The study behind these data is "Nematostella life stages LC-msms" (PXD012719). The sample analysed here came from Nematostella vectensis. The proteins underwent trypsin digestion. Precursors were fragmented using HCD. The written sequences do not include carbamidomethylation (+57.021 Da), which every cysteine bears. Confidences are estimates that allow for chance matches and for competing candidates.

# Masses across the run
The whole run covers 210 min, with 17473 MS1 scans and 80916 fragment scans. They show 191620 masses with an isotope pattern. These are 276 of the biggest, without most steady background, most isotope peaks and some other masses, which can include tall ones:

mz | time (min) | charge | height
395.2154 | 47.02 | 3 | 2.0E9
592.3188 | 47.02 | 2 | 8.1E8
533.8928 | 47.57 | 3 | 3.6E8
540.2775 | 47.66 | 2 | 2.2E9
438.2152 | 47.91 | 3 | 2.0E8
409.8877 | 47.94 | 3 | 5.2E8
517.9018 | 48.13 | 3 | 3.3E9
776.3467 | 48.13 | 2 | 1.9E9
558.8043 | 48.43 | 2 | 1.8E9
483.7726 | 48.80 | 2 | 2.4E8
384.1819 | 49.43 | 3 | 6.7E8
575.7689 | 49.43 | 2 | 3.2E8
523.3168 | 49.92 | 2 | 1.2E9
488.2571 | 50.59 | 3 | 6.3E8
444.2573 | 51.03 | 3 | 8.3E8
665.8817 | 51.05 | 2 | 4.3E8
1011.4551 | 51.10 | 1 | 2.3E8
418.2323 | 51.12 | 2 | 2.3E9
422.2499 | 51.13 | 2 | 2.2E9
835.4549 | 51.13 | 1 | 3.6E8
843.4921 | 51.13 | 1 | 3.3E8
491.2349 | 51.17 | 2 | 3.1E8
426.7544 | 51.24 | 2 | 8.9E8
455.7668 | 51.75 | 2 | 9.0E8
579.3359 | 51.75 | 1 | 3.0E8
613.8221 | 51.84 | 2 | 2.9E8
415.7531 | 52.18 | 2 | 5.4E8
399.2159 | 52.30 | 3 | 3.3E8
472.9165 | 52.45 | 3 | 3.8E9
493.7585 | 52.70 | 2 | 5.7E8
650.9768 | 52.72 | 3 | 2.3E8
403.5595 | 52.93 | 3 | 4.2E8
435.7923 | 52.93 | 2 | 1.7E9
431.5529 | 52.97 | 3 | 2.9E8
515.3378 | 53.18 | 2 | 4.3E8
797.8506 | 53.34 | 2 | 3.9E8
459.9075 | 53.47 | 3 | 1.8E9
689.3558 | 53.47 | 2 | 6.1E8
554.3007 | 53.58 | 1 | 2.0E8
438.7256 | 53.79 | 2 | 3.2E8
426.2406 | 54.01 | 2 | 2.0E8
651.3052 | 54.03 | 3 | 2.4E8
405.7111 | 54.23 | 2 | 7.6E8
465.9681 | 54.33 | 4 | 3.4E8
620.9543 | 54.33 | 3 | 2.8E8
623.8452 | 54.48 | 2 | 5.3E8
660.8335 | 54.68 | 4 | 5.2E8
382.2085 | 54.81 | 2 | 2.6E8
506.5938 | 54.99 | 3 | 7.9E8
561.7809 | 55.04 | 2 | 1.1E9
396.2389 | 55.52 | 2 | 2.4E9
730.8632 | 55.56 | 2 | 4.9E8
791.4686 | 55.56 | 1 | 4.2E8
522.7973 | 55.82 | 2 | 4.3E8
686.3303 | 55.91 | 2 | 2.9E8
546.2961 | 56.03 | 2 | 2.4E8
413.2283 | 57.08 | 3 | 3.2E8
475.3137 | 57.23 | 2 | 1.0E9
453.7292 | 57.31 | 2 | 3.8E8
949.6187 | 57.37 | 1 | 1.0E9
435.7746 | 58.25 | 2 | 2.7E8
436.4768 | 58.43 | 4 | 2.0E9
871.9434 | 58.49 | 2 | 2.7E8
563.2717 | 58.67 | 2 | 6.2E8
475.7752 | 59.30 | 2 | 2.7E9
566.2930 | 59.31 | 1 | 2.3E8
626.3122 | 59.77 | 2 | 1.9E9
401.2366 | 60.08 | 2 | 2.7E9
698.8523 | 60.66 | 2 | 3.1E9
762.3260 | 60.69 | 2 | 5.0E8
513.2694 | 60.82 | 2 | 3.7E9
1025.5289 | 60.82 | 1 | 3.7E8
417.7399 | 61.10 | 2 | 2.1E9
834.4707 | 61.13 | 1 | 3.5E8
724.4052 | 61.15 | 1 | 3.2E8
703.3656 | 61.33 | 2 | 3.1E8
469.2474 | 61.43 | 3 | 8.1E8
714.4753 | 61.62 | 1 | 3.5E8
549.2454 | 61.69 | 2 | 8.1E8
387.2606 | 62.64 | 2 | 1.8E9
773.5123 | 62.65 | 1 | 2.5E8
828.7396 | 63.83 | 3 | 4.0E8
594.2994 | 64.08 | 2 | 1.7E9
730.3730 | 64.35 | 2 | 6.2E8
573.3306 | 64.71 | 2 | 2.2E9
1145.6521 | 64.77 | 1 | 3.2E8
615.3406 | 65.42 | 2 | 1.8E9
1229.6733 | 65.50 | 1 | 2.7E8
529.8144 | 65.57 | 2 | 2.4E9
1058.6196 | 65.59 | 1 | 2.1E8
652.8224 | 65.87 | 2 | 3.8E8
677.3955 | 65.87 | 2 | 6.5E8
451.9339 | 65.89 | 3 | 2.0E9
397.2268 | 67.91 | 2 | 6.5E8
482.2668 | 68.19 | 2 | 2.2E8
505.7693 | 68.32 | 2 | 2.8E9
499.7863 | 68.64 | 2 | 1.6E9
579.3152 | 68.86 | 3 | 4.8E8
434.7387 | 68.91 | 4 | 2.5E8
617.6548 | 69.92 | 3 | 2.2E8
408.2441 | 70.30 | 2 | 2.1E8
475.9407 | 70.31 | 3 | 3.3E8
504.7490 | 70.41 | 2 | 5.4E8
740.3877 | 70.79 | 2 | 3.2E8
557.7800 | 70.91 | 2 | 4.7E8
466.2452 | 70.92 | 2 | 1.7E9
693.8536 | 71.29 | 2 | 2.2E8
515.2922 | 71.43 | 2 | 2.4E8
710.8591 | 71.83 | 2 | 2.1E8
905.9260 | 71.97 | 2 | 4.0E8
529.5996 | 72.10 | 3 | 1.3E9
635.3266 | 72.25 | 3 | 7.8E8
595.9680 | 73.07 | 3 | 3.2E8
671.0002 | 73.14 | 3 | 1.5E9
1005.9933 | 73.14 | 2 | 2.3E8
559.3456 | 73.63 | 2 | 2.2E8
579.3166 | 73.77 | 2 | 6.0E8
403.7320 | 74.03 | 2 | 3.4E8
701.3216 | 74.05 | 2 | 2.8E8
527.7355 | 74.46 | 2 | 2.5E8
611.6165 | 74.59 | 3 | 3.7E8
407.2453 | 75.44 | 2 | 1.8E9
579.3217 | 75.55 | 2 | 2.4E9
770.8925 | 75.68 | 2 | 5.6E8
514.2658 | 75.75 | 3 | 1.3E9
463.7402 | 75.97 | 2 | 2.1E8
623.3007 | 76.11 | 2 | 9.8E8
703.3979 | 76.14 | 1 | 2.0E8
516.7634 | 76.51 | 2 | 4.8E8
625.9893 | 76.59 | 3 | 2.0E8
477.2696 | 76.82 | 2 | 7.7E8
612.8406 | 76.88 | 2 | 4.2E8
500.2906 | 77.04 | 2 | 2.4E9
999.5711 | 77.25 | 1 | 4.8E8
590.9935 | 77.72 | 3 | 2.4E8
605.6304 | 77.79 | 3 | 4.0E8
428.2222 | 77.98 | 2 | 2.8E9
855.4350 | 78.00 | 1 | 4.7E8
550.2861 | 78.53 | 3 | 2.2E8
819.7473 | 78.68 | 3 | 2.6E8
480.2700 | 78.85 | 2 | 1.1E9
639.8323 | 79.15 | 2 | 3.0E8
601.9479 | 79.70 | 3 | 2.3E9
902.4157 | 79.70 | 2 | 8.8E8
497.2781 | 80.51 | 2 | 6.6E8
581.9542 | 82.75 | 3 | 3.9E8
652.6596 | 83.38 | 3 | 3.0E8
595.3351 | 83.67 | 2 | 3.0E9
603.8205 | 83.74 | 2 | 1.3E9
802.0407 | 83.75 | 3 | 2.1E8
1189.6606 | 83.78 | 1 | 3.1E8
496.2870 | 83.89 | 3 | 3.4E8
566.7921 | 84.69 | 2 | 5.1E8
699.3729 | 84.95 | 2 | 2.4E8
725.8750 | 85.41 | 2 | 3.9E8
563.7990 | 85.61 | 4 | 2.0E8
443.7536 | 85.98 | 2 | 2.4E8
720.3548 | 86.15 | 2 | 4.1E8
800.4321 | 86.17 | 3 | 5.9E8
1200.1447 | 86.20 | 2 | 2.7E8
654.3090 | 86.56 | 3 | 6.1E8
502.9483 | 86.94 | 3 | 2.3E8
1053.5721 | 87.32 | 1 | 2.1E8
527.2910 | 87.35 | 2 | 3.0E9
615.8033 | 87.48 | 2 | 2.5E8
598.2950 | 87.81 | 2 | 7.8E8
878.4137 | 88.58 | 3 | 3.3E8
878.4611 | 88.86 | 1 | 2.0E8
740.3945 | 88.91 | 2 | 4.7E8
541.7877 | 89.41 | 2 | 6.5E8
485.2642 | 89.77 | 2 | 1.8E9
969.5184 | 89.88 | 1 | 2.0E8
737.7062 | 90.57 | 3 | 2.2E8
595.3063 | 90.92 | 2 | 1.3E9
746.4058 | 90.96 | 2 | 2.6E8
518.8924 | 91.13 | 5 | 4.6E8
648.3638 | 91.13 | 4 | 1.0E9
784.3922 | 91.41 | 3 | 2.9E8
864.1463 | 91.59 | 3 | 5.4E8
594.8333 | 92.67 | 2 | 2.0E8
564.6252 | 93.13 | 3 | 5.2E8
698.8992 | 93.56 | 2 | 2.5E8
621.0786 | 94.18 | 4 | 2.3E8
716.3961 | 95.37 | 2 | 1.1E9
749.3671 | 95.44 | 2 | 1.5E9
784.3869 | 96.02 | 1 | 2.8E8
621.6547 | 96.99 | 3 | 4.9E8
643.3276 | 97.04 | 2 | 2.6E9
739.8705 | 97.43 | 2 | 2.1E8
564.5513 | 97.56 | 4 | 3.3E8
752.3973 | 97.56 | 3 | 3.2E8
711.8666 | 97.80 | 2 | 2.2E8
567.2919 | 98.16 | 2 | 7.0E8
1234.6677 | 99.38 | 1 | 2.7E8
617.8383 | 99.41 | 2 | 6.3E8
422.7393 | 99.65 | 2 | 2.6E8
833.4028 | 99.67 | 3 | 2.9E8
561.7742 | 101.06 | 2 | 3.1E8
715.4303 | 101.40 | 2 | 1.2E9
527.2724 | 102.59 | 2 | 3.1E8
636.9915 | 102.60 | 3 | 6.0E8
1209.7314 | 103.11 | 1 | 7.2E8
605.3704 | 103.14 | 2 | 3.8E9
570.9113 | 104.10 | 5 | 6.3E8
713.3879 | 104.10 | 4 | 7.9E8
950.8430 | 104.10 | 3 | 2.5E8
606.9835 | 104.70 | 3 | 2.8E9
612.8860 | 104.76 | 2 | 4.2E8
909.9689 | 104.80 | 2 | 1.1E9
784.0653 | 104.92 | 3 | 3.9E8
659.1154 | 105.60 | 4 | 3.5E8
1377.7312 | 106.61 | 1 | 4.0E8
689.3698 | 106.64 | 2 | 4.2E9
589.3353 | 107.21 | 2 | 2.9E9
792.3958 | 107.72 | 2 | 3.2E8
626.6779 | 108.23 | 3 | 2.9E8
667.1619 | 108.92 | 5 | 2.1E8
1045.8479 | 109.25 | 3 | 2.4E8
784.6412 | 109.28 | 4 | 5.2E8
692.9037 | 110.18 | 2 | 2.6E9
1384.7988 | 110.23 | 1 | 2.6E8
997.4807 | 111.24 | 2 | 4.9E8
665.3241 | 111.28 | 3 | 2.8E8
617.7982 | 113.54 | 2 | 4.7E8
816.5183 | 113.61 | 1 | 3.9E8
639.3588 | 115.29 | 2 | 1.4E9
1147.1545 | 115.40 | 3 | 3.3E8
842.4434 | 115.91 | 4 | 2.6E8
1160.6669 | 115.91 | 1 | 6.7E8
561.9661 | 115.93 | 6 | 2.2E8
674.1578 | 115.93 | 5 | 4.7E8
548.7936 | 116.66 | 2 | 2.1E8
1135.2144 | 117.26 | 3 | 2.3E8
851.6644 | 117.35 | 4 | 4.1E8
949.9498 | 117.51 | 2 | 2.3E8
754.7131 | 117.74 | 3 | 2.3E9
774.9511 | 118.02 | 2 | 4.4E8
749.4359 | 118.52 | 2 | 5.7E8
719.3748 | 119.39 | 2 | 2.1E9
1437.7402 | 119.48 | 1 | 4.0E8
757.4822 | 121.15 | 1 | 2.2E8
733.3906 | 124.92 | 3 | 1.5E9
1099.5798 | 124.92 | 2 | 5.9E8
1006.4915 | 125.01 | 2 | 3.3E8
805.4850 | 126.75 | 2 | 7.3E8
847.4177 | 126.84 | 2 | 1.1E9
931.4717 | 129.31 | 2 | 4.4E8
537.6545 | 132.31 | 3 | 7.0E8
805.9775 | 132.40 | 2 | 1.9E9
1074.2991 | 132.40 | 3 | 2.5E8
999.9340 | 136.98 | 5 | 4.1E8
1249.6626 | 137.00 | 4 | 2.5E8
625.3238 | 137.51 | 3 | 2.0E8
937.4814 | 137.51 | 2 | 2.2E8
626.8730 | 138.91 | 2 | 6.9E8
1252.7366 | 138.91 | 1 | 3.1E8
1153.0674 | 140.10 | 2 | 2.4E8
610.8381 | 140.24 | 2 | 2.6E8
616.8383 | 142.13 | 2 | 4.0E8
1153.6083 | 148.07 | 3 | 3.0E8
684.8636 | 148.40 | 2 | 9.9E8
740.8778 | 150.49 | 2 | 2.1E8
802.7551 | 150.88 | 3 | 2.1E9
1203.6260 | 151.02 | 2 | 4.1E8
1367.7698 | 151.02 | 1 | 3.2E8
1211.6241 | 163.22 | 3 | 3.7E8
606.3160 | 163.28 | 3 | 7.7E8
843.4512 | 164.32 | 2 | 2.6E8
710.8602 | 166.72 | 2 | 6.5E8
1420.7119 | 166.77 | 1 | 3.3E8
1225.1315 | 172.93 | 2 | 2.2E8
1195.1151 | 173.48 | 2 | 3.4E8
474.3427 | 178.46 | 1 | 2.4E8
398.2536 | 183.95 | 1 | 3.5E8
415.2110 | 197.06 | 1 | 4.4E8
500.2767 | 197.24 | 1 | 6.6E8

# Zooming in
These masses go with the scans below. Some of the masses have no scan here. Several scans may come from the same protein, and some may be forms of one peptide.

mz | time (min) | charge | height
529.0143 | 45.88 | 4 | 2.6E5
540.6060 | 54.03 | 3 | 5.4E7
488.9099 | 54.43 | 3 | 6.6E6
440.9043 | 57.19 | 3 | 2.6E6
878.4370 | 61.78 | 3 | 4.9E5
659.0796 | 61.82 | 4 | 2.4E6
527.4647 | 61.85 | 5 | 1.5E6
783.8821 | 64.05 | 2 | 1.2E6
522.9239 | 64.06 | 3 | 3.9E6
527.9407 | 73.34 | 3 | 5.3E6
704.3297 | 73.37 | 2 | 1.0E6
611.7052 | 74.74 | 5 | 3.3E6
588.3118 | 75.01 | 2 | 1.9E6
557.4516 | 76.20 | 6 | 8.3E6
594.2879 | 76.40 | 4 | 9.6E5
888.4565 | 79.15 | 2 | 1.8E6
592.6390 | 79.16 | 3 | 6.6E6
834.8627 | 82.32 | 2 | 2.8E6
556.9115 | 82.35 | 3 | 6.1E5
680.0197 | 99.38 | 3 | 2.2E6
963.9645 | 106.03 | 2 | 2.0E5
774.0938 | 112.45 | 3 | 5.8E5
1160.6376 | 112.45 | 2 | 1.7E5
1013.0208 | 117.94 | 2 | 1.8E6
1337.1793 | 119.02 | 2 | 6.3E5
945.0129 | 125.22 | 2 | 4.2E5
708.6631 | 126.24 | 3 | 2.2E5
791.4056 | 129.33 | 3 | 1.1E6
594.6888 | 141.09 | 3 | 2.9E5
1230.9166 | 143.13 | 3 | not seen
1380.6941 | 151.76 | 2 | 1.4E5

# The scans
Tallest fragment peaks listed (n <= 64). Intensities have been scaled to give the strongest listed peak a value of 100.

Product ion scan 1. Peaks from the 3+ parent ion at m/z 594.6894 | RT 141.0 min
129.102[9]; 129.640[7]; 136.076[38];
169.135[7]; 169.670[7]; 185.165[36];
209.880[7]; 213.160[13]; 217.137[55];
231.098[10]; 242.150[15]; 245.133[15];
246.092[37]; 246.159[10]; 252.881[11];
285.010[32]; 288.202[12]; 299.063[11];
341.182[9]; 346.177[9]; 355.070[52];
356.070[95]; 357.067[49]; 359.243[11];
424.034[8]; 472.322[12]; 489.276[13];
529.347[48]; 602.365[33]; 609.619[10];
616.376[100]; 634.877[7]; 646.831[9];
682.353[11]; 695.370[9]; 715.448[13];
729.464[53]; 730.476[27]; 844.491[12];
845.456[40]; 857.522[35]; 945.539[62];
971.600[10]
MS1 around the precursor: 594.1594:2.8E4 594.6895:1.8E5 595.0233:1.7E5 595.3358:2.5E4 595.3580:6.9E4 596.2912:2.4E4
Matched peaks:
- y2+ +AR, 246.159
- y3+ +L, 359.243
- y4+ +L, 472.322
- y5+ +G, 529.347
- y6+ +S, 616.376
- y7+ +L, 729.464
- y8+ +Q, 857.522
- b2+ +IV, 213.160
- b7-NH3+, 682.353
- a2+, 185.165
Peptide call: IVEGVNSLLQLSGLLAR (99%)

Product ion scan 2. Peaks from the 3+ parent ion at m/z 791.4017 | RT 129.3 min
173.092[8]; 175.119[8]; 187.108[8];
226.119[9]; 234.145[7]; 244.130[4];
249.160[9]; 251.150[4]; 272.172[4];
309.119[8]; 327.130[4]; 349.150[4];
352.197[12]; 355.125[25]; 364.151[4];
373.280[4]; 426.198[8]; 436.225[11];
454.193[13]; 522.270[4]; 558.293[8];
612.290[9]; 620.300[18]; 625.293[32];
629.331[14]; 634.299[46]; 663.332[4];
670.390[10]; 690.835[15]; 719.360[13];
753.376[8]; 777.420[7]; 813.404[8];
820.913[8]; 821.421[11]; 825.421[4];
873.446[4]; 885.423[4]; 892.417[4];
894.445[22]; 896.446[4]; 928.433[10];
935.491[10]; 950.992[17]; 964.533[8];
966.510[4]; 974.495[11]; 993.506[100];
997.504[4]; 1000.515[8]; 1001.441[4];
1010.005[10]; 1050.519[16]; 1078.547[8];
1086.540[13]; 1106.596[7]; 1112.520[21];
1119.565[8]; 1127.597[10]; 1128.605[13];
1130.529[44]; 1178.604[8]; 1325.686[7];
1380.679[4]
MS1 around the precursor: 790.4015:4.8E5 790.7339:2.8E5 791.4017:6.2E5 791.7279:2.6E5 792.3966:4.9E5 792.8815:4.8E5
Matched peaks:
- y1+ +R, 175.119
- y4+ +EFA, 522.270
- y7+ +GVV, 777.420
- y9+ +GT, 935.491
- y10+ +D, 1050.519
- y11+ +K, 1178.604
- y12+ +F, 1325.686
- y15++ +TDV, 820.913
- y16++ +F, 894.445
- y17++ +L, 950.992
- y18++ +V, 1000.515
- y20++ +GD, 1086.540
- b13++, 719.360
- y6-NH3++, 352.197
- b4-H2O+, 355.125
- b5-H2O+, 454.193
- a2+, 173.092
- int. FTD, 364.151
- y15++ 13C, 821.421
Peptide call: EAGDVLFTDVFKDGTGVVEFAR (90%)

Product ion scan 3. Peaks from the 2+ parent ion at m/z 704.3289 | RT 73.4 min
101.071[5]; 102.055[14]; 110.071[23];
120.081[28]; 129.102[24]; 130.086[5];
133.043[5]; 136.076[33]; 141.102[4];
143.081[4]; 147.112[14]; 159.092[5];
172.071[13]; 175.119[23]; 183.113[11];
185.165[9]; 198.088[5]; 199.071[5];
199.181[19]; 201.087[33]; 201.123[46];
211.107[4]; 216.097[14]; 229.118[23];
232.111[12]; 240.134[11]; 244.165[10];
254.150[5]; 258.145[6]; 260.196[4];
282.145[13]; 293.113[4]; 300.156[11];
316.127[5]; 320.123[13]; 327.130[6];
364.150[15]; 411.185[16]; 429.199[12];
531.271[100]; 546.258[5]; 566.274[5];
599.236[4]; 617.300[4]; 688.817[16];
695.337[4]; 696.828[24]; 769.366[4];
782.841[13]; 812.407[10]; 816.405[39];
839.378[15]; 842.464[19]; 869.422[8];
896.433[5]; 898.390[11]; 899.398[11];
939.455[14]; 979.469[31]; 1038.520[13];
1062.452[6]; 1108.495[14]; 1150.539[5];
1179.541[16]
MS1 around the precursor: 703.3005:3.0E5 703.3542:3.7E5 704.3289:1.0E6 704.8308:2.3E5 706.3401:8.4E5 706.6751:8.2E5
Matched peaks:
- y1+ +R, 175.119
- y4+ +PVC, 531.271
- y7+ +IGD, 816.405
- y8+ +Y, 979.469
- y10+ +AE, 1179.541
- b2+ +EV, 229.118
- b3+ +A, 300.156
- b4+ +E, 429.199
- b2-H2O+, 211.107
- b3-H2O+, 282.145
- b4-H2O+, 411.185
- a1+, 102.055
- a2+, 201.123
- int. AE, 201.087
- int. EY, 293.113
- int. AEY, 364.150
- immonium C(cam), 133.043
- immonium Y, 136.076
Peptide call: EVAEYIGDPVCR (90%)

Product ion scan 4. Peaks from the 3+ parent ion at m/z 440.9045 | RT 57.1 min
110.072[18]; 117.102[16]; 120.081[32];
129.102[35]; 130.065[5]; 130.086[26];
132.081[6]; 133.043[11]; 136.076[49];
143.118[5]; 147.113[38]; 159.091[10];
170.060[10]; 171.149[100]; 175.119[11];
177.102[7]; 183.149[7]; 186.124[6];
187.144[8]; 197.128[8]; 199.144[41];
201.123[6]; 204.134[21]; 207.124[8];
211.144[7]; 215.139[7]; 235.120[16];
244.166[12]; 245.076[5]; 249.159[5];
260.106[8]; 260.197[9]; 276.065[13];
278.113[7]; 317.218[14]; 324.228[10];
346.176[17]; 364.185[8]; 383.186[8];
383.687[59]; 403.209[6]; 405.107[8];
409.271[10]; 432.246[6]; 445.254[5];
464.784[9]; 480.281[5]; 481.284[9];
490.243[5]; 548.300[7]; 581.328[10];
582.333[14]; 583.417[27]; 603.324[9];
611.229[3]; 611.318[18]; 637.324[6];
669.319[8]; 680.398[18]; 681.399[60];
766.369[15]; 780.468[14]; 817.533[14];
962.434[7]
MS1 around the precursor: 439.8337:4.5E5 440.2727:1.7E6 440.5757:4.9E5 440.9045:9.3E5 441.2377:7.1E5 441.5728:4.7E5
Matched peaks:
- y1+ +K, 147.113
- y2+ +I, 260.197
- y3++ +L, 187.144
- y5+ +PL, 583.417
- y7+ +PH, 817.533
- y7++, 409.271
- y10++ +CDE, 611.318
- b2+ +VC, 260.106
- y1-H2O+, 129.102
- y1-NH3+, 130.086
- y8-H2O++, 464.784
- immonium H, 110.072
- immonium C(cam), 133.043
Peptide call: VCDEPHPLLIK (99%)
Probably co-isolated: VVVTYIGK (2+, m/z 439.77): b2+ 199.144, y2+ 204.134, y3+ 317.218, y4+ 480.281, y5+ 581.328, y6+ 680.398

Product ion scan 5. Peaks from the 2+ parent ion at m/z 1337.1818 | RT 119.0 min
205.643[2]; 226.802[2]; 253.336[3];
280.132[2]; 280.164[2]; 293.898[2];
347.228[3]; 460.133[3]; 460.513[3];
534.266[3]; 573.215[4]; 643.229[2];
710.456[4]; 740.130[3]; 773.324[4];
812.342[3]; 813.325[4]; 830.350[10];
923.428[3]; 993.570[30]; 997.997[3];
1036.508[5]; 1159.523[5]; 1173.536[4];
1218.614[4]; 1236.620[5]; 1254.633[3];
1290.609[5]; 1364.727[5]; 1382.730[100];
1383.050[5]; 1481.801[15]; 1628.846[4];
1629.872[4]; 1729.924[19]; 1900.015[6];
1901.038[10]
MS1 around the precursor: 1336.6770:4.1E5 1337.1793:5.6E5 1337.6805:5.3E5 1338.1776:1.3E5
Matched peaks: -
Peptide call: none found

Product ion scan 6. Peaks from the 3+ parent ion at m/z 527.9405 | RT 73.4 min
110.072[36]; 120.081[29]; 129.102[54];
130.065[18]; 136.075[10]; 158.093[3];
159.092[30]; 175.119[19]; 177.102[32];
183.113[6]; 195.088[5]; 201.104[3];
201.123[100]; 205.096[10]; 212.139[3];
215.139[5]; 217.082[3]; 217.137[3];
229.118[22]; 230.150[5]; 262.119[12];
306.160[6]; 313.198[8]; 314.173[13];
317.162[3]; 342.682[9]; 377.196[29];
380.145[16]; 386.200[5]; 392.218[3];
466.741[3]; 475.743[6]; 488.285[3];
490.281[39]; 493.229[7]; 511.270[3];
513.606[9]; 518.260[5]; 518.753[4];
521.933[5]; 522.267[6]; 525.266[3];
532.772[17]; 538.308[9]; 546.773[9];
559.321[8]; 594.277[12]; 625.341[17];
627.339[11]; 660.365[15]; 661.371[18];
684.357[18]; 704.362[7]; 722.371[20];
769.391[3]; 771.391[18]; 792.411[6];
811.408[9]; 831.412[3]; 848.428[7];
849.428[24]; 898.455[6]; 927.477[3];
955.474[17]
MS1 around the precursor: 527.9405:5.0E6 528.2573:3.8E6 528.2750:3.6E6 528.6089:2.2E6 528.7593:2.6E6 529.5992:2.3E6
Matched peaks:
- y1+ +R, 175.119
- y2+ +M, 306.160
- y3+ +A, 377.196
- y4+ +I, 490.281
- y5+ +H, 627.339
- y5++, 314.173
- b8+, 955.474
- b9++ +H, 546.773
- y1-NH3+, 158.093
- b6-H2O+, 660.365
- precursor-H2O+++, 521.933
- precursor-NH3+++, 522.267
- immonium H, 110.072
- immonium Y, 136.075
- immonium W, 159.092
Peptide call: IVAHAWYNHIAMR (90%)

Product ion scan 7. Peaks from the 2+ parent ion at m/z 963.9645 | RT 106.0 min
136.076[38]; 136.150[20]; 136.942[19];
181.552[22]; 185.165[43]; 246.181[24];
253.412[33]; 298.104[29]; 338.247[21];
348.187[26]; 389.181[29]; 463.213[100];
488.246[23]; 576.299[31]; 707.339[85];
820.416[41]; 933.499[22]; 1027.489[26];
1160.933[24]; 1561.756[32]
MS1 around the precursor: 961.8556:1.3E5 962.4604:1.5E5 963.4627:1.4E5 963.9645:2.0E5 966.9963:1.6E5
Matched peaks:
- y3+ +NSK, 348.187
- y4+ +D, 463.213
- y5+ +I, 576.299
- y6+ +M, 707.339
- y7+ +L, 820.416
- y8+ +I, 933.499
Peptide call: IADQCSNGFILMIDNSK via the M+1 peak (85%)

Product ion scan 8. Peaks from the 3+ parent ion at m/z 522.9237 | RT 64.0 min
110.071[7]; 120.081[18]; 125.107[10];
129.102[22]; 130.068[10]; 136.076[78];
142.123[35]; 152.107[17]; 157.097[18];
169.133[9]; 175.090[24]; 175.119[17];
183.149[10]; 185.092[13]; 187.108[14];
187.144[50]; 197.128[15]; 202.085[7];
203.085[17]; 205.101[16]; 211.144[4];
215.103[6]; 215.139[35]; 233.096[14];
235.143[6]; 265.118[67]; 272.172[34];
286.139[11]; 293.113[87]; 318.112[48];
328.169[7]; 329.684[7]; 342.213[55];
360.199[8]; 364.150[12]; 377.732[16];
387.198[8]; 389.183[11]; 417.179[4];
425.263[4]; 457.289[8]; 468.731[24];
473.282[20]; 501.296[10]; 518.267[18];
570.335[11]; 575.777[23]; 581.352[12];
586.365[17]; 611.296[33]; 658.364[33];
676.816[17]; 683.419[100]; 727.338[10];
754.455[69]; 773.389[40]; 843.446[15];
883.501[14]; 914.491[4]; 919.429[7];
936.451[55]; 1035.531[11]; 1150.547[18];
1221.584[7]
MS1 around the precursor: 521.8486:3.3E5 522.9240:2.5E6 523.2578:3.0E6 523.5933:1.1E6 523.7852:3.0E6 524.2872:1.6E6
Matched peaks:
- y1+ +R, 175.119
- y2+ +P, 272.172
- y4+ +GK, 457.289
- y6+ +SN, 658.364
- y6++, 329.684
- y7+ +D, 773.389
- y7++, 387.198
- y8+ +Y, 936.451
- y8++, 468.731
- y9++ +V, 518.267
- y10+ +D, 1150.547
- y10++, 575.777
- y11+ +A, 1221.584
- y11++, 611.296
- y12++ +M, 676.816
- y13++ +T, 727.338
- b2+ +LT, 215.139
- y8-NH3+, 919.429
- b2-H2O+, 197.128
- b3-H2O+, 328.169
- a2+, 187.144
- int. ADV, 286.139
- int. MAD, 318.112
- int. MADV, 417.179
- immonium Y, 136.076
Peptide call: LTMADVYDSNGKPR (99%)
Probably co-isolated: YEAPLINAR (2+, m/z 523.79): b2+ 293.113, y3+ 360.199, b3+ 364.150, y4+ 473.282, y5+ 586.365, y6+ 683.419, y7+ 754.455, y8+ 883.501

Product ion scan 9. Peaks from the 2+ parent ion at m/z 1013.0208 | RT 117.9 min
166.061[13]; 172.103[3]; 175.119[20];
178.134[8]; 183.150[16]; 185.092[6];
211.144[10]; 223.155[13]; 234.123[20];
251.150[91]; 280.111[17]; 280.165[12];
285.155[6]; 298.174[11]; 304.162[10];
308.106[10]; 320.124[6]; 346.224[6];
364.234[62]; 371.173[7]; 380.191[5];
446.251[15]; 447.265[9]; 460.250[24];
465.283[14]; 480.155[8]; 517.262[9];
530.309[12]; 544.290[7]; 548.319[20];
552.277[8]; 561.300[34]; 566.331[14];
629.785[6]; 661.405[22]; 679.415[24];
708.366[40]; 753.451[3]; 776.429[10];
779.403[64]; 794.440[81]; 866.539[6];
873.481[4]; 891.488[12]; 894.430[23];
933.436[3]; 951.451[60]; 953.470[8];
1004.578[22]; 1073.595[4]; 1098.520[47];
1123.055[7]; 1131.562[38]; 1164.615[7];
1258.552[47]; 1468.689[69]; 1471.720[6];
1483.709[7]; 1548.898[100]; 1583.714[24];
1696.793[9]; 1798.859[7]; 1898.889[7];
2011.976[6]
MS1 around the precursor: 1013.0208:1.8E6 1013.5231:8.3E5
Matched peaks: -
Peptide call: unassigned

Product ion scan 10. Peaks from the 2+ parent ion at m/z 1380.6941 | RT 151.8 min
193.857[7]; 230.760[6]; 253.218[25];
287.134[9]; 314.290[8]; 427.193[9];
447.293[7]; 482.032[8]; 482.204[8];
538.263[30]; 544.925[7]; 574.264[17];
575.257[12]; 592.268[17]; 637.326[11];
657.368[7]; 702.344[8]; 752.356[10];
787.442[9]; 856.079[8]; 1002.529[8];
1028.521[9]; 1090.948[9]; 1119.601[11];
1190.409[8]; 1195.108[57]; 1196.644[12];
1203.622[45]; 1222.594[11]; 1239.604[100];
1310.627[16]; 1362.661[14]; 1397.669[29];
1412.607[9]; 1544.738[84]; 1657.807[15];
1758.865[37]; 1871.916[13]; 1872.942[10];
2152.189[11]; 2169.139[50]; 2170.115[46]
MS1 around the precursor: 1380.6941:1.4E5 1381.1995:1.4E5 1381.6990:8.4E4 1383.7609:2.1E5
Matched peaks:
- y4+, 538.263
- y5+ +V, 637.326
- y6+ +D, 752.356
- y8+ +YL, 1028.521
- y10+ +PN, 1239.604
- y11+ +A, 1310.627
- y12+ +S, 1397.669
- y13+ +F, 1544.738
- y14+ +I, 1657.807
- y15+ +T, 1758.865
- y19+, 2169.139
- b3+ +SQA, 287.134
- b6+ +TGF, 592.268
- b10+, 1002.529
- y10-NH3+, 1222.594
- b5-H2O+, 427.193
- b6-H2O+, 574.264
- b6-NH3+, 575.257
- int. PNYLDV, 702.344
Peptide call: SQATGFPSLITIFSAPNYLDVYNNK (99%)

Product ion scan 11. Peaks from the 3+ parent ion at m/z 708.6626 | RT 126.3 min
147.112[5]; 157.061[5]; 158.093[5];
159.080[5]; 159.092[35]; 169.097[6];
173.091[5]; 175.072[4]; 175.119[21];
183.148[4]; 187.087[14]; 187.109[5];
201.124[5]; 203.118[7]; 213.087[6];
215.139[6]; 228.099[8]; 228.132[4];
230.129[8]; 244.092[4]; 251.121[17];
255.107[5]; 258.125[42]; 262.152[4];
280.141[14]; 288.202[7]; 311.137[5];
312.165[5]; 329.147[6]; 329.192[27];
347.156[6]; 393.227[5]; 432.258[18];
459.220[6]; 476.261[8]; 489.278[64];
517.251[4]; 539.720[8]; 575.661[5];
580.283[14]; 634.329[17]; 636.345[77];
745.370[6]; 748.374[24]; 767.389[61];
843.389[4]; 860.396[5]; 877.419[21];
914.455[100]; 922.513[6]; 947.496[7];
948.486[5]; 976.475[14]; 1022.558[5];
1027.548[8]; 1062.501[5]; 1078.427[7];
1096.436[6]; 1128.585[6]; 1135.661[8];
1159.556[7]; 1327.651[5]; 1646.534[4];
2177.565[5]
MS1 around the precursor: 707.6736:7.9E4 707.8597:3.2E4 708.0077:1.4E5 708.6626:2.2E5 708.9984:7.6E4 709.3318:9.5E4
Matched peaks:
- y1+ +R, 175.119
- y2+ +S, 262.152
- y4+ +GL, 432.258
- y5+ +G, 489.278
- y6+ +F, 636.345
- y7+ +M, 767.389
- y8+ +F, 914.455
- y9+ +L, 1027.548
- y10+ +T, 1128.585
- b2+ +SS, 175.072
- b4+ +AT, 347.156
- b11+, 1096.436
- y1-NH3+, 158.093
- b2-H2O+, 157.061
- b3-H2O+, 228.099
- b4-H2O+, 329.147
- b11-H2O+, 1078.427
- int. SV-H2O, 169.097
- int. AT, 173.091
- int. SV, 187.109
- int. LS, 201.124
- int. TL, 215.139
Peptide call: SSATMCSVGNTLFMFGGLSR via the M+1 peak (99%)

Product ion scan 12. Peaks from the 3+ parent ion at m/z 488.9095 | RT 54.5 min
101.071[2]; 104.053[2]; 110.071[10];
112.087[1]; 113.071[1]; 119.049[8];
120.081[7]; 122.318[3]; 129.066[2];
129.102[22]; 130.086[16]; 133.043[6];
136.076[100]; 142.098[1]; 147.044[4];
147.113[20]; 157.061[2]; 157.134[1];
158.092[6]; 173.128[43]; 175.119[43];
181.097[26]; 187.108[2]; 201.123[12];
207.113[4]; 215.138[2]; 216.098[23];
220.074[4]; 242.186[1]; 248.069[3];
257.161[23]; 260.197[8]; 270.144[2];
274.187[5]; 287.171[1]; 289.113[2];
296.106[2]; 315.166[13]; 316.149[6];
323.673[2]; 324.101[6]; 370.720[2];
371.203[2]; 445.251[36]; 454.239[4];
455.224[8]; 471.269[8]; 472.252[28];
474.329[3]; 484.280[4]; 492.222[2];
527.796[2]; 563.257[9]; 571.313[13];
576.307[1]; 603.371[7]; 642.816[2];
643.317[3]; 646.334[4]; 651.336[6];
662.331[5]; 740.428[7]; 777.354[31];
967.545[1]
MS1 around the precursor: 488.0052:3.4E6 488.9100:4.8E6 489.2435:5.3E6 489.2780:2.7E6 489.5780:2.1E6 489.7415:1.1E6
Matched peaks:
- y1+ +K, 147.113
- y2+ +L, 260.197
- y4+ +TL, 474.329
- y5+ +E, 603.371
- y6+ +H, 740.428
- y6++, 370.720
- y8++ +NL, 484.280
- y9++ +S, 527.796
- y10++ +S, 571.313
- b2+ +YC, 324.101
- y1-H2O+, 129.102
- y1-NH3+, 130.086
- y2-H2O+, 242.186
- y11-NH3++, 642.816
- a2+, 296.106
- int. SSN, 289.113
- int. SNL, 315.166
- immonium H, 110.071
- immonium C(cam), 133.043
- immonium Y, 136.076
Peptide call: YCSSNLHETLLK (99%)

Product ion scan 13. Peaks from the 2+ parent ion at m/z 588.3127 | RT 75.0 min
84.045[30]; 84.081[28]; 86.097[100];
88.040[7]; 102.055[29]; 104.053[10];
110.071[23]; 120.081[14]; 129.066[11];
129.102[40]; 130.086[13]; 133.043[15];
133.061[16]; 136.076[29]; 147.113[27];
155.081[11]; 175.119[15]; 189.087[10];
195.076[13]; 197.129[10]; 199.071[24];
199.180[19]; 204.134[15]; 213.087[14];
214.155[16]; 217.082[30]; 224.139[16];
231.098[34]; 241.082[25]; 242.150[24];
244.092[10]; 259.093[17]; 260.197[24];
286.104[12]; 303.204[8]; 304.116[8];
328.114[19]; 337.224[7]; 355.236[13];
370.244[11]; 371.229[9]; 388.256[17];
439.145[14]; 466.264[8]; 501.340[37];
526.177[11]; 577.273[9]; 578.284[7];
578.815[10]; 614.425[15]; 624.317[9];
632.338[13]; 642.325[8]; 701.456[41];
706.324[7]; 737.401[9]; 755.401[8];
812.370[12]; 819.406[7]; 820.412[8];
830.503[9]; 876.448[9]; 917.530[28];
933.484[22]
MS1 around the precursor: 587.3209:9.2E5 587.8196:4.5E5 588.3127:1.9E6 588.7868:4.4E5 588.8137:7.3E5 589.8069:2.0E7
Matched peaks:
- y1+ +K, 147.113
- y2+ +L, 260.197
- y3+ +Q, 388.256
- y4+ +L, 501.340
- y5+ +I, 614.425
- y6+ +S, 701.456
- y7+ +E, 830.503
- y8+ +S, 917.530
- b2+ +EE, 259.093
- y1-H2O+, 129.102
- y1-NH3+, 130.086
- y3-H2O+, 370.244
- y3-NH3+, 371.229
- b2-H2O+, 241.082
- b3-H2O+, 328.114
- a1+, 102.055
- a2+, 231.098
- int. SES-H2O, 286.104
- int. SES, 304.116
- int. ILQ, 355.236
- immonium E-H2O, 84.045
- immonium K-NH3, 84.081
- immonium L/I, 86.097
Peptide call: EESESILQLK (99%)

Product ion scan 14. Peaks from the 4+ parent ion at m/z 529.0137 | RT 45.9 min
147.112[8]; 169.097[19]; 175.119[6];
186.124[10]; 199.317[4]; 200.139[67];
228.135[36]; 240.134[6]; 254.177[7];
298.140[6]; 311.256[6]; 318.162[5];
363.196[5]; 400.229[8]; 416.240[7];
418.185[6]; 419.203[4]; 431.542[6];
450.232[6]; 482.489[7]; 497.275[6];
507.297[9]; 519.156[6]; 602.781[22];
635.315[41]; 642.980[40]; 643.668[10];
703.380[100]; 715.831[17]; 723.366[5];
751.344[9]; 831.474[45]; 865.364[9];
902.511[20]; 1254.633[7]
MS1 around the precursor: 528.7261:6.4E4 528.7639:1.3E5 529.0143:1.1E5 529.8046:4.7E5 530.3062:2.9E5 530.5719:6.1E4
Matched peaks:
- y1+ +R, 175.119
- y5+, 635.315
- y5++, 318.162
- y7+ +DD, 865.364
- y10++ +PNK, 602.781
- y12++ +PE, 715.831
- y13++ +A, 751.344
- y17+++, 642.980
- y17++++, 482.489
- b2+ +GK, 186.124
- b7+++, 228.135
- b2-NH3+, 169.097
- int. PAE, 298.140
- int. PAEKA, 497.275
Peptide call: GKPAEKAPEPNKDDPEYAR via the M+1 peak (90%)

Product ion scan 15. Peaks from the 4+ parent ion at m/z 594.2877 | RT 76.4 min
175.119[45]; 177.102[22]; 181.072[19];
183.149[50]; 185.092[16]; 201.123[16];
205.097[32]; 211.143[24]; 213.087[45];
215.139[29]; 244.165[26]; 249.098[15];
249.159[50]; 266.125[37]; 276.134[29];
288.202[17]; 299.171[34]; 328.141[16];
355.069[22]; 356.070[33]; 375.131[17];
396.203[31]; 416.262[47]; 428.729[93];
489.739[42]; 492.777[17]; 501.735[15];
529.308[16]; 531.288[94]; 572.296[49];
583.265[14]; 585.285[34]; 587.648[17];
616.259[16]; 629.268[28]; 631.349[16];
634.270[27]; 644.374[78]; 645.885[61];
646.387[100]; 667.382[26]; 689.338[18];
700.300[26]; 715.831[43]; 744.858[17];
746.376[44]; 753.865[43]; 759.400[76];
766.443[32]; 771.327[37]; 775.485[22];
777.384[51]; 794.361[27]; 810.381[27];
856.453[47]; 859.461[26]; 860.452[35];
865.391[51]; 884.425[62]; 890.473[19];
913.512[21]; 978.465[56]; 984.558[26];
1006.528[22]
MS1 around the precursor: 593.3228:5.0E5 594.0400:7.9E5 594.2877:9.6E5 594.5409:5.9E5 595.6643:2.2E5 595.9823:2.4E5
Matched peaks:
- y1+ +R, 175.119
- y2+ +L, 288.202
- y3+ +Q, 416.262
- y4+ +D, 531.288
- y5+ +L, 644.374
- y6+ +D, 759.400
- y7+ +P, 856.453
- y7++, 428.729
- b2+ +HQ, 266.125
- b5+ +SFE, 629.268
- b6+ +A, 700.300
- b8+ +AI, 884.425
- b13++, 715.831
- b16++ +SPD, 865.391
- b2-NH3+, 249.098
Peptide call: HQSFEAAIKESSDSPDLDQLR via the M+1 peak (99%)

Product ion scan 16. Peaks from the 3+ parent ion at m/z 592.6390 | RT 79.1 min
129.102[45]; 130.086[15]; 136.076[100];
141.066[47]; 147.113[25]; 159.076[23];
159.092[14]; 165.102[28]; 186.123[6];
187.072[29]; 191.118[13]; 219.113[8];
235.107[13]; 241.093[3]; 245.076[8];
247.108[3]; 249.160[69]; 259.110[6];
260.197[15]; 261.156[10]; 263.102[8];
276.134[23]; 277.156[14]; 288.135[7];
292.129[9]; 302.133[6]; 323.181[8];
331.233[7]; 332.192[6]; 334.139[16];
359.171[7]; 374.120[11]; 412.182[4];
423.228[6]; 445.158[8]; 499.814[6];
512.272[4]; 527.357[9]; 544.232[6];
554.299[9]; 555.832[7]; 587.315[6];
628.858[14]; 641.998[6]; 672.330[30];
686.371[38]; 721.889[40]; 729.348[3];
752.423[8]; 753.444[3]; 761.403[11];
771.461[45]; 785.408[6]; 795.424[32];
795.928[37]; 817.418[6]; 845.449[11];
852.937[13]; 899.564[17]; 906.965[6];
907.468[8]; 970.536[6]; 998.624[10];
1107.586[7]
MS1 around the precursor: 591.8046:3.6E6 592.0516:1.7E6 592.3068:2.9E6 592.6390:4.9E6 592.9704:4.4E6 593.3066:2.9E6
Matched peaks:
- y1+ +K, 147.113
- y2+ +I, 260.197
- y3+ +A, 331.233
- y7+, 771.461
- y9+ +VK, 998.624
- y9++, 499.814
- y11++ +EE, 628.858
- y12++ +D, 686.371
- y13++ +A, 721.889
- y14++ +F, 795.424
- y15++ +D, 852.937
- b2+ +AD, 187.072
- b3+ +F, 334.139
- y1-H2O+, 129.102
- y1-NH3+, 130.086
- y5-H2O+, 527.357
- y7-H2O+, 753.444
- a2+, 159.076
- int. DEE, 374.120
- int. ADEE, 445.158
- int. PETLA, 512.272
- y14++ 13C, 795.928
Peptide call: ADFADEEVKPETLAIK (99%)

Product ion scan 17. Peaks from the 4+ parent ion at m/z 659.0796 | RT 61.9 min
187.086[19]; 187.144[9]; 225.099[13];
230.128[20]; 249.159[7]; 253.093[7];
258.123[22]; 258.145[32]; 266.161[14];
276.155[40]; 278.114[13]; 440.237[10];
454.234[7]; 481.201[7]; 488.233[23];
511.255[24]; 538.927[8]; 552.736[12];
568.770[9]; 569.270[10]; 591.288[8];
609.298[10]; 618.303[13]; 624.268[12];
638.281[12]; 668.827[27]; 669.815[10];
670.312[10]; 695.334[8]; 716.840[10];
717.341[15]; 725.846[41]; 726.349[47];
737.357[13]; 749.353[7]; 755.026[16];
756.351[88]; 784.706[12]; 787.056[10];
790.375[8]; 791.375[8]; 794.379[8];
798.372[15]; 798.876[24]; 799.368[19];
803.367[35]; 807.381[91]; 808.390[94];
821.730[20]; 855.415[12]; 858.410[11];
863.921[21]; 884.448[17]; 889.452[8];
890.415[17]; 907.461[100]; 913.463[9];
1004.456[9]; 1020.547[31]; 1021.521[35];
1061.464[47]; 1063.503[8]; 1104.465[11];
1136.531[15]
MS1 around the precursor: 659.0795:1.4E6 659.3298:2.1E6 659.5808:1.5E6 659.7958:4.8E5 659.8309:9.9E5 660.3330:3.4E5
Matched peaks:
- y2+ +EK, 276.155
- y4+ +PD, 488.233
- y7+ +PGN, 756.351
- y8+ +K, 884.448
- y9++ +H, 511.255
- y10+ +D, 1136.531
- y10++, 568.770
- y11++ +V, 618.303
- y12++ +T, 668.827
- y13++ +N, 725.846
- y14++ +Y, 807.381
- y15++ +I, 863.921
- y16++ +V, 913.463
- y19++ +NGE, 1063.503
- y20+++ +H, 755.026
- y22+++ +LS, 821.730
- b8+, 808.390
- b9+ +V, 907.461
- b9++, 454.234
- b10+ +I, 1020.547
- y2-H2O+, 258.145
- y3-H2O++, 187.086
- y13-H2O++, 716.840
- y13-NH3++, 717.341
- y14-H2O++, 798.372
- y15-NH3++, 855.415
- b8-H2O+, 790.375
- b8-NH3+, 791.375
- b9-H2O+, 889.452
- int. SH, 225.099
- int. DH, 253.093
- int. HK, 266.161
- int. YN, 278.114
- int. PGNPD, 481.201
- y10++ 13C, 569.270
- y13++ 13C, 726.349
- y14-H2O++ 13C, 798.876
Peptide call: GILSHNGEVIYNTVDHKPGNPDEK (99%)

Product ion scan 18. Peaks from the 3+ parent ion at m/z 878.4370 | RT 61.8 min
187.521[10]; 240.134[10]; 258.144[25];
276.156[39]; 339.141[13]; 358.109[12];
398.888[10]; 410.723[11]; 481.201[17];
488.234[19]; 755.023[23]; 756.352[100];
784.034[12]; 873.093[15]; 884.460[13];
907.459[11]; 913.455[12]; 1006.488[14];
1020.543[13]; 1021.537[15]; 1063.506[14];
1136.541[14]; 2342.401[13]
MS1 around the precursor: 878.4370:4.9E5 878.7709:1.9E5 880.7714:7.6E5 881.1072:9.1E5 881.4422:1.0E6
The same neutral mass as scan 17, in a different charge state and at about the same time. Recurring here: that scan's b10+, y2+, y4+, y7+, y8+, y10+, y16++ and y19++.
Matched peaks:
- y2+ +EK, 276.156
- y4+ +PD, 488.234
- y7+ +PGN, 756.352
- y8+ +K, 884.460
- y10+ +DH, 1136.541
- y16++, 913.455
- y18++ +GE, 1006.488
- y19++ +N, 1063.506
- y21+++ +SH, 784.034
- b9+, 907.459
- b10+ +I, 1020.543
- y2-H2O+, 258.144
- int. SHN, 339.141
- int. PGNPD, 481.201
- b10+ 13C, 1021.537
Peptide call: GILSHNGEVIYNTVDHKPGNPDEK (90%)

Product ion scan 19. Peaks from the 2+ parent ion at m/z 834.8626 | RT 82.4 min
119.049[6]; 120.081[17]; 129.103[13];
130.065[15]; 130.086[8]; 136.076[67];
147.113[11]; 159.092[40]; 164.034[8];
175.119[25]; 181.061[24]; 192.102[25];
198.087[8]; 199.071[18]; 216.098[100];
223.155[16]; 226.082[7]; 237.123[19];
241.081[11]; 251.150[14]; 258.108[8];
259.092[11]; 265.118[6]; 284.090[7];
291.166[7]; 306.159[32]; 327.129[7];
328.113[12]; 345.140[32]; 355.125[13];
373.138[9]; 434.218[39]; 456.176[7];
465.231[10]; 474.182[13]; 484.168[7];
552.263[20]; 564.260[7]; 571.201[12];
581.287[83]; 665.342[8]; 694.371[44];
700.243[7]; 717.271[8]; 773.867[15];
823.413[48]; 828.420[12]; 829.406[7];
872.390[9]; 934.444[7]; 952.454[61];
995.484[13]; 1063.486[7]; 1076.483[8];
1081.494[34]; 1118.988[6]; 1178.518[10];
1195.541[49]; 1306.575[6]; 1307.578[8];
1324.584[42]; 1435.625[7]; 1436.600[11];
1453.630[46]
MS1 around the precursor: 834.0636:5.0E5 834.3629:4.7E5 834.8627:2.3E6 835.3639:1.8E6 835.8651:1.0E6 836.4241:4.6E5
Matched peaks:
- y1+ +R, 175.119
- y2+ +M, 306.159
- y3+ +Q, 434.218
- y4+ +F, 581.287
- y5+ +I, 694.371
- y6+ +E, 823.413
- y7+ +E, 952.454
- y8+ +E, 1081.494
- y9+ +N, 1195.541
- y10+ +E, 1324.584
- y11+ +E, 1453.630
- b2+ +SQ, 216.098
- b3+ +E, 345.140
- b4+ +E, 474.182
- b6+ +NE, 717.271
- y4-NH3+, 564.260
- y7-H2O+, 934.444
- y8-H2O+, 1063.486
- y9-NH3+, 1178.518
- y10-H2O+, 1306.575
- y11-H2O+, 1435.625
- y11-NH3+, 1436.600
- b2-H2O+, 198.087
- b2-NH3+, 199.071
- b3-H2O+, 327.129
- b3-NH3+, 328.113
- b4-H2O+, 456.176
- b5-NH3+, 571.201
- b6-NH3+, 700.243
- int. EE-H2O, 241.081
- int. QE, 258.108
- int. EE, 259.092
- int. EEN-H2O, 355.125
- int. EEN, 373.138
- immonium F, 120.081
- y10-H2O+ 13C, 1307.578
Peptide call: SQEENEEEIFQMR (99%)

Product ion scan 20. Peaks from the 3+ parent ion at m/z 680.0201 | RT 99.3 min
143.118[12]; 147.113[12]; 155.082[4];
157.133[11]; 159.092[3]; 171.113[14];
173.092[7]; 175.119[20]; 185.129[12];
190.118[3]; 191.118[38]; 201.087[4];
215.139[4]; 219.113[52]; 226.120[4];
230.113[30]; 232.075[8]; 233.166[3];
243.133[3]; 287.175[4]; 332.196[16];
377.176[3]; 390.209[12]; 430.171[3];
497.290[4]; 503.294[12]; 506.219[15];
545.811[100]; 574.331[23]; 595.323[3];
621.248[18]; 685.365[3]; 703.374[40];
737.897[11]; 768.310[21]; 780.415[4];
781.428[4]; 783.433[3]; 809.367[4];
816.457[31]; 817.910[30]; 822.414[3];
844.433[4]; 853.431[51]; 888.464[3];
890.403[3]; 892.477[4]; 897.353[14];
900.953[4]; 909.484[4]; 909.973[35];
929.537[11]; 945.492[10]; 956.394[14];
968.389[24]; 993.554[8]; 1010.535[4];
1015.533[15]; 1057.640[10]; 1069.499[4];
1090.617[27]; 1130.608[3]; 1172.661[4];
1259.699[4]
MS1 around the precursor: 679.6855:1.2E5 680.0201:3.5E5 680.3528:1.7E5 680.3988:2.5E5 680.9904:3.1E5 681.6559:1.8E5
Matched peaks:
- y1+ +R, 175.119
- y3+ +QS, 390.209
- y4+ +I, 503.294
- y5+ +A, 574.331
- y6+ +E, 703.374
- y7+ +I, 816.457
- y8+ +I, 929.537
- y9+ +K, 1057.640
- y10+ +D, 1172.661
- y11+ +S, 1259.699
- y13++ +NT, 737.897
- y14++ +C, 817.910
- y15++ +A, 853.431
- y16++ +L, 909.973
- y17++ +A, 945.492
- b2+ +FA, 219.113
- b3+ +L, 332.196
- y6-H2O+, 685.365
- y15-H2O++, 844.433
- a2+, 191.118
- int. AL-CO, 157.133
- int. EA-CO, 173.092
- int. AL, 185.129
- int. EA, 201.087
- int. IE-CO, 215.139
- int. AC, 232.075
- int. IE, 243.133
Peptide call: FALACNTSDKIIEAIQSR via the M+1 peak (99%)

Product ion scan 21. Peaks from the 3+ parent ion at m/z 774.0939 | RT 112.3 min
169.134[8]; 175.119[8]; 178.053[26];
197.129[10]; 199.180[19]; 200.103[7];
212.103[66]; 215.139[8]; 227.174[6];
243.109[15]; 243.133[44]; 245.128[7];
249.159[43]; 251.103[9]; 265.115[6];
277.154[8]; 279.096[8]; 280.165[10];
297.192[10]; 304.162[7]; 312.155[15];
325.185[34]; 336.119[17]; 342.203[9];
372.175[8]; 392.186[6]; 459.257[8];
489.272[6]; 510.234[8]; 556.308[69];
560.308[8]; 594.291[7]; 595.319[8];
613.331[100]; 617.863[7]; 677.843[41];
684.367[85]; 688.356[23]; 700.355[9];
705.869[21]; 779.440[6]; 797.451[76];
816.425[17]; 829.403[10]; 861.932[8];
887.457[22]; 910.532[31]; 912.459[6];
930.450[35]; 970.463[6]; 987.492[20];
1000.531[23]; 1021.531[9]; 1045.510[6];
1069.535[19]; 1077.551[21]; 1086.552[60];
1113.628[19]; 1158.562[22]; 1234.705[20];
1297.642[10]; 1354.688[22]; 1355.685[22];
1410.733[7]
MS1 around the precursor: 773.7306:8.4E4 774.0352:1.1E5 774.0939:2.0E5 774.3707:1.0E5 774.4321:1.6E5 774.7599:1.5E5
Matched peaks:
- y5+, 459.257
- y6+ +P, 556.308
- y7+ +G, 613.331
- y8+ +A, 684.367
- y9+ +I, 797.451
- y10+ +I, 910.532
- y13+ +PNI, 1234.705
- y13++, 617.863
- b2+ +LE, 243.133
- b3+ +V, 342.203
- b4+ +F, 489.272
- b5+ +A, 560.308
- b6+ +Q, 688.356
- b7+ +Q, 816.425
- b9+ +GN, 987.492
- b10+ +V, 1086.552
- b12+ +PN, 1297.642
- b13+ +I, 1410.733
- y7-H2O+, 595.319
- y9-H2O+, 779.440
- b9-NH3+, 970.463
- b10-NH3+, 1069.535
- a2+, 215.139
- int. VP-CO, 169.134
- int. VP, 197.129
- int. II-CO, 199.180
- int. AQ, 200.103
- int. PN, 212.103
- int. II, 227.174
- int. PNI, 325.185
Peptide call: LEVFAQQGNVPNIIIAGPPGTGK (99%)

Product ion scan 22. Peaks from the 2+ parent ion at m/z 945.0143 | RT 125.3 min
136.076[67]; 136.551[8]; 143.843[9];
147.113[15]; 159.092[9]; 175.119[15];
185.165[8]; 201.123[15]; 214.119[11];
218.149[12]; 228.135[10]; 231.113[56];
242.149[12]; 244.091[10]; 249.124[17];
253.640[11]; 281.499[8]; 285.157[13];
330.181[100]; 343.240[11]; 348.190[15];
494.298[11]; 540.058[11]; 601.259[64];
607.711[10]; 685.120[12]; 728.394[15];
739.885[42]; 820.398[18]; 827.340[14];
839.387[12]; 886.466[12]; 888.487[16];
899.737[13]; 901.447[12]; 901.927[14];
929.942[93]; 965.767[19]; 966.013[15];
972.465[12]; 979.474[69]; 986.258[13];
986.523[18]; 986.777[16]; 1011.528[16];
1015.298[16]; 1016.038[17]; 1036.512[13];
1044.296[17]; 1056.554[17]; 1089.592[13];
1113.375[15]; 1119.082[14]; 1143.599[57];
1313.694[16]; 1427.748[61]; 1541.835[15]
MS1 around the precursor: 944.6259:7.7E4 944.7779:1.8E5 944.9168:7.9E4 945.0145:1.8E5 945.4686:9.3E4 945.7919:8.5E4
Matched peaks:
- y1+ +K, 147.113
- y2+ +A, 218.149
- y4+ +YL, 494.298
- y6+ +AY, 728.394
- y8+ +SA, 886.466
- y10+ +GL, 1056.554
- y11+ +S, 1143.599
- y13+ +GI, 1313.694
- y15+ +GG, 1427.748
- b2+ +FT, 249.124
- b3+ +V, 348.190
- b12+, 1089.592
- y2-NH3+, 201.123
- b2-H2O+, 231.113
- b3-H2O+, 330.181
- int. LGG, 228.135
- int. LGGG, 285.157
- immonium Y, 136.076
Peptide call: FTVLGGGISGLSAAYYLAK via the M+1 peak (99%)

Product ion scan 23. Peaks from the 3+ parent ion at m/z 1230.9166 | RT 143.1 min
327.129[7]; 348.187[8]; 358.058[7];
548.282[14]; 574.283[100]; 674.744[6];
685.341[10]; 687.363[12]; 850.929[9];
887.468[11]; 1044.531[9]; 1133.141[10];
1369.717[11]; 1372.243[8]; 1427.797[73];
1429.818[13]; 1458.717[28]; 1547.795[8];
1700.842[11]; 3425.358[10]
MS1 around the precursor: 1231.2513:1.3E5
Matched peaks:
- y3+ +NSK, 348.187
- y5+ +PE, 574.283
- y6+ +L, 687.363
- y8+ +SL, 887.468
- y16+, 1700.842
- y16++, 850.929
Peptide call: ASLSVYNNNWSNIYDFTPAAGETTWSLLPENSK via the M+1 peak (35%); alternatively ASLSVYNN[Deamidated]NWSNIYDFTPAAGETTWSLLPENSK (5%); alternatively ASLSVYNNNWSN[Deamidated]IYDFTPAAGETTWSLLPENSK (5%); alternatively ASLSVYN[Deamidated]NNWSNIYDFTPAAGETTWSLLPENSK (5%)
The extra dalton could be deamidation or an isotope peak.

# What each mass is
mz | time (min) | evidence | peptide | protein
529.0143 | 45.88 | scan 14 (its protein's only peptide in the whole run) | GKPAEKAPEPNKDDPEYAR via the M+1 peak | EF-hand domain-containing protein (A7RZI2) (rests on one peptide)
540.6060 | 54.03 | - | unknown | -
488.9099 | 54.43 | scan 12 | YCSSNLHETLLK | PPM-type phosphatase domain-containing protein (A7SJS2)
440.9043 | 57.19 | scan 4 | VCDEPHPLLIK | Replication factor C subunit 2 (A7SA25)
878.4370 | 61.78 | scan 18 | GILSHNGEVIYNTVDHKPGNPDEK | PPM-type phosphatase domain-containing protein (A7SJS2)
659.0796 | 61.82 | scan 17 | GILSHNGEVIYNTVDHKPGNPDEK | PPM-type phosphatase domain-containing protein (A7SJS2)
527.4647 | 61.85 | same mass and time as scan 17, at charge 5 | GILSHNGEVIYNTVDHKPGNPDEK | PPM-type phosphatase domain-containing protein (A7SJS2)
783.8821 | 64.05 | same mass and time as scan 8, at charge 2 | LTMADVYDSNGKPR | Serine/threonine-protein phosphatase (A7SJ38)
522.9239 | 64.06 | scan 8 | LTMADVYDSNGKPR | Serine/threonine-protein phosphatase (A7SJ38)
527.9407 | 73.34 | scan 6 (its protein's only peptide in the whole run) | IVAHAWYNHIAMR | F5/8 type C domain-containing protein (A7RSQ8) (rests on one peptide)
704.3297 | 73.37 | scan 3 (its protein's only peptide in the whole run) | EVAEYIGDPVCR | Protoporphyrinogen oxidase (A7S5R2) (rests on one peptide)
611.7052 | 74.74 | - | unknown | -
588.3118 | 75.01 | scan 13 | EESESILQLK | Serine/threonine-protein phosphatase (A7SJ38)
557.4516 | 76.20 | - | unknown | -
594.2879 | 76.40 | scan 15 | HQSFEAAIKESSDSPDLDQLR via the M+1 peak | PPM-type phosphatase domain-containing protein (A7SJS2)
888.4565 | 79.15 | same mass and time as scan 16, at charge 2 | ADFADEEVKPETLAIK | RanBD1 domain-containing protein (A7S303)
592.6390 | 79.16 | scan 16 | ADFADEEVKPETLAIK | RanBD1 domain-containing protein (A7S303)
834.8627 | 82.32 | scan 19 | SQEENEEEIFQMR | RanBD1 domain-containing protein (A7S303)
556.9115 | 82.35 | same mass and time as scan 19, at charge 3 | SQEENEEEIFQMR | RanBD1 domain-containing protein (A7S303)
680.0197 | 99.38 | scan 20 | FALACNTSDKIIEAIQSR via the M+1 peak | Replication factor C subunit 2 (A7SA25)
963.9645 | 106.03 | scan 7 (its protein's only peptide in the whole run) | IADQCSNGFILMIDNSK via the M+1 peak | MPN domain-containing protein (A7RMN9) (rests on one peptide)
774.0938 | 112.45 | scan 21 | LEVFAQQGNVPNIIIAGPPGTGK | Replication factor C subunit 2 (A7SA25)
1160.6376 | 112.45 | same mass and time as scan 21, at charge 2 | LEVFAQQGNVPNIIIAGPPGTGK | Replication factor C subunit 2 (A7SA25)
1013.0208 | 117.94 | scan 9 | unknown | -
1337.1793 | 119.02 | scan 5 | unknown | -
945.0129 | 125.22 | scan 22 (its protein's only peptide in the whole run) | FTVLGGGISGLSAAYYLAK via the M+1 peak | Protoporphyrinogen oxidase (A7S5R2) (rests on one peptide)
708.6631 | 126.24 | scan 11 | SSATMCSVGNTLFMFGGLSR via the M+1 peak | SH3 domain-containing protein (A7SPL1)
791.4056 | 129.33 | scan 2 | EAGDVLFTDVFKDGTGVVEFAR | RRM domain-containing protein (A7RVI6)
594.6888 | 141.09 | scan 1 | IVEGVNSLLQLSGLLAR | Replication factor C subunit 2 (A7SA25)
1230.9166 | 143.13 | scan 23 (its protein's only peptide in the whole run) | ASLSVYNNNWSNIYDFTPAAGETTWSLLPENSK via the M+1 peak (only a guess) | Protein XRP2 (A7SJ71), if the peptide is right (rests on one peptide)
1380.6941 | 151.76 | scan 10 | SQATGFPSLITIFSAPNYLDVYNNK | Serine/threonine-protein phosphatase (A7SJ38)

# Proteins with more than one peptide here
- Scans 1, 4, 20 and 21: 4 peptides of Replication factor C subunit 2 (NEMVEDRAFT_v1g209082, A7SA25). These scans cover residues 77-99, 184-201, 271-281 and 378-394 of its 401 residues.
- Scans 3 and 22: 2 peptides of Protoporphyrinogen oxidase (NEMVEDRAFT_v1g207217, A7S5R2). These scans cover residues 11-29 and 165-176 of its 496 residues.
- Scans 8, 10 and 13: 3 peptides of Serine/threonine-protein phosphatase (NEMVEDRAFT_v1g245588, A7SJ38). These scans cover residues 7-20, 272-296 and 393-402 of its 461 residues.
- Scans 12, 15, 17 and 18: 3 peptides of PPM-type phosphatase domain-containing protein (NEMVEDRAFT_v1g213347, A7SJS2). These scans cover residues 70-102 and 153-176 of its 358 residues.
- Scans 16 and 19: 2 peptides of RanBD1 domain-containing protein (NEMVEDRAFT_v1g185023, A7S303). These scans cover residues 33-45 and 120-135 of its 225 residues.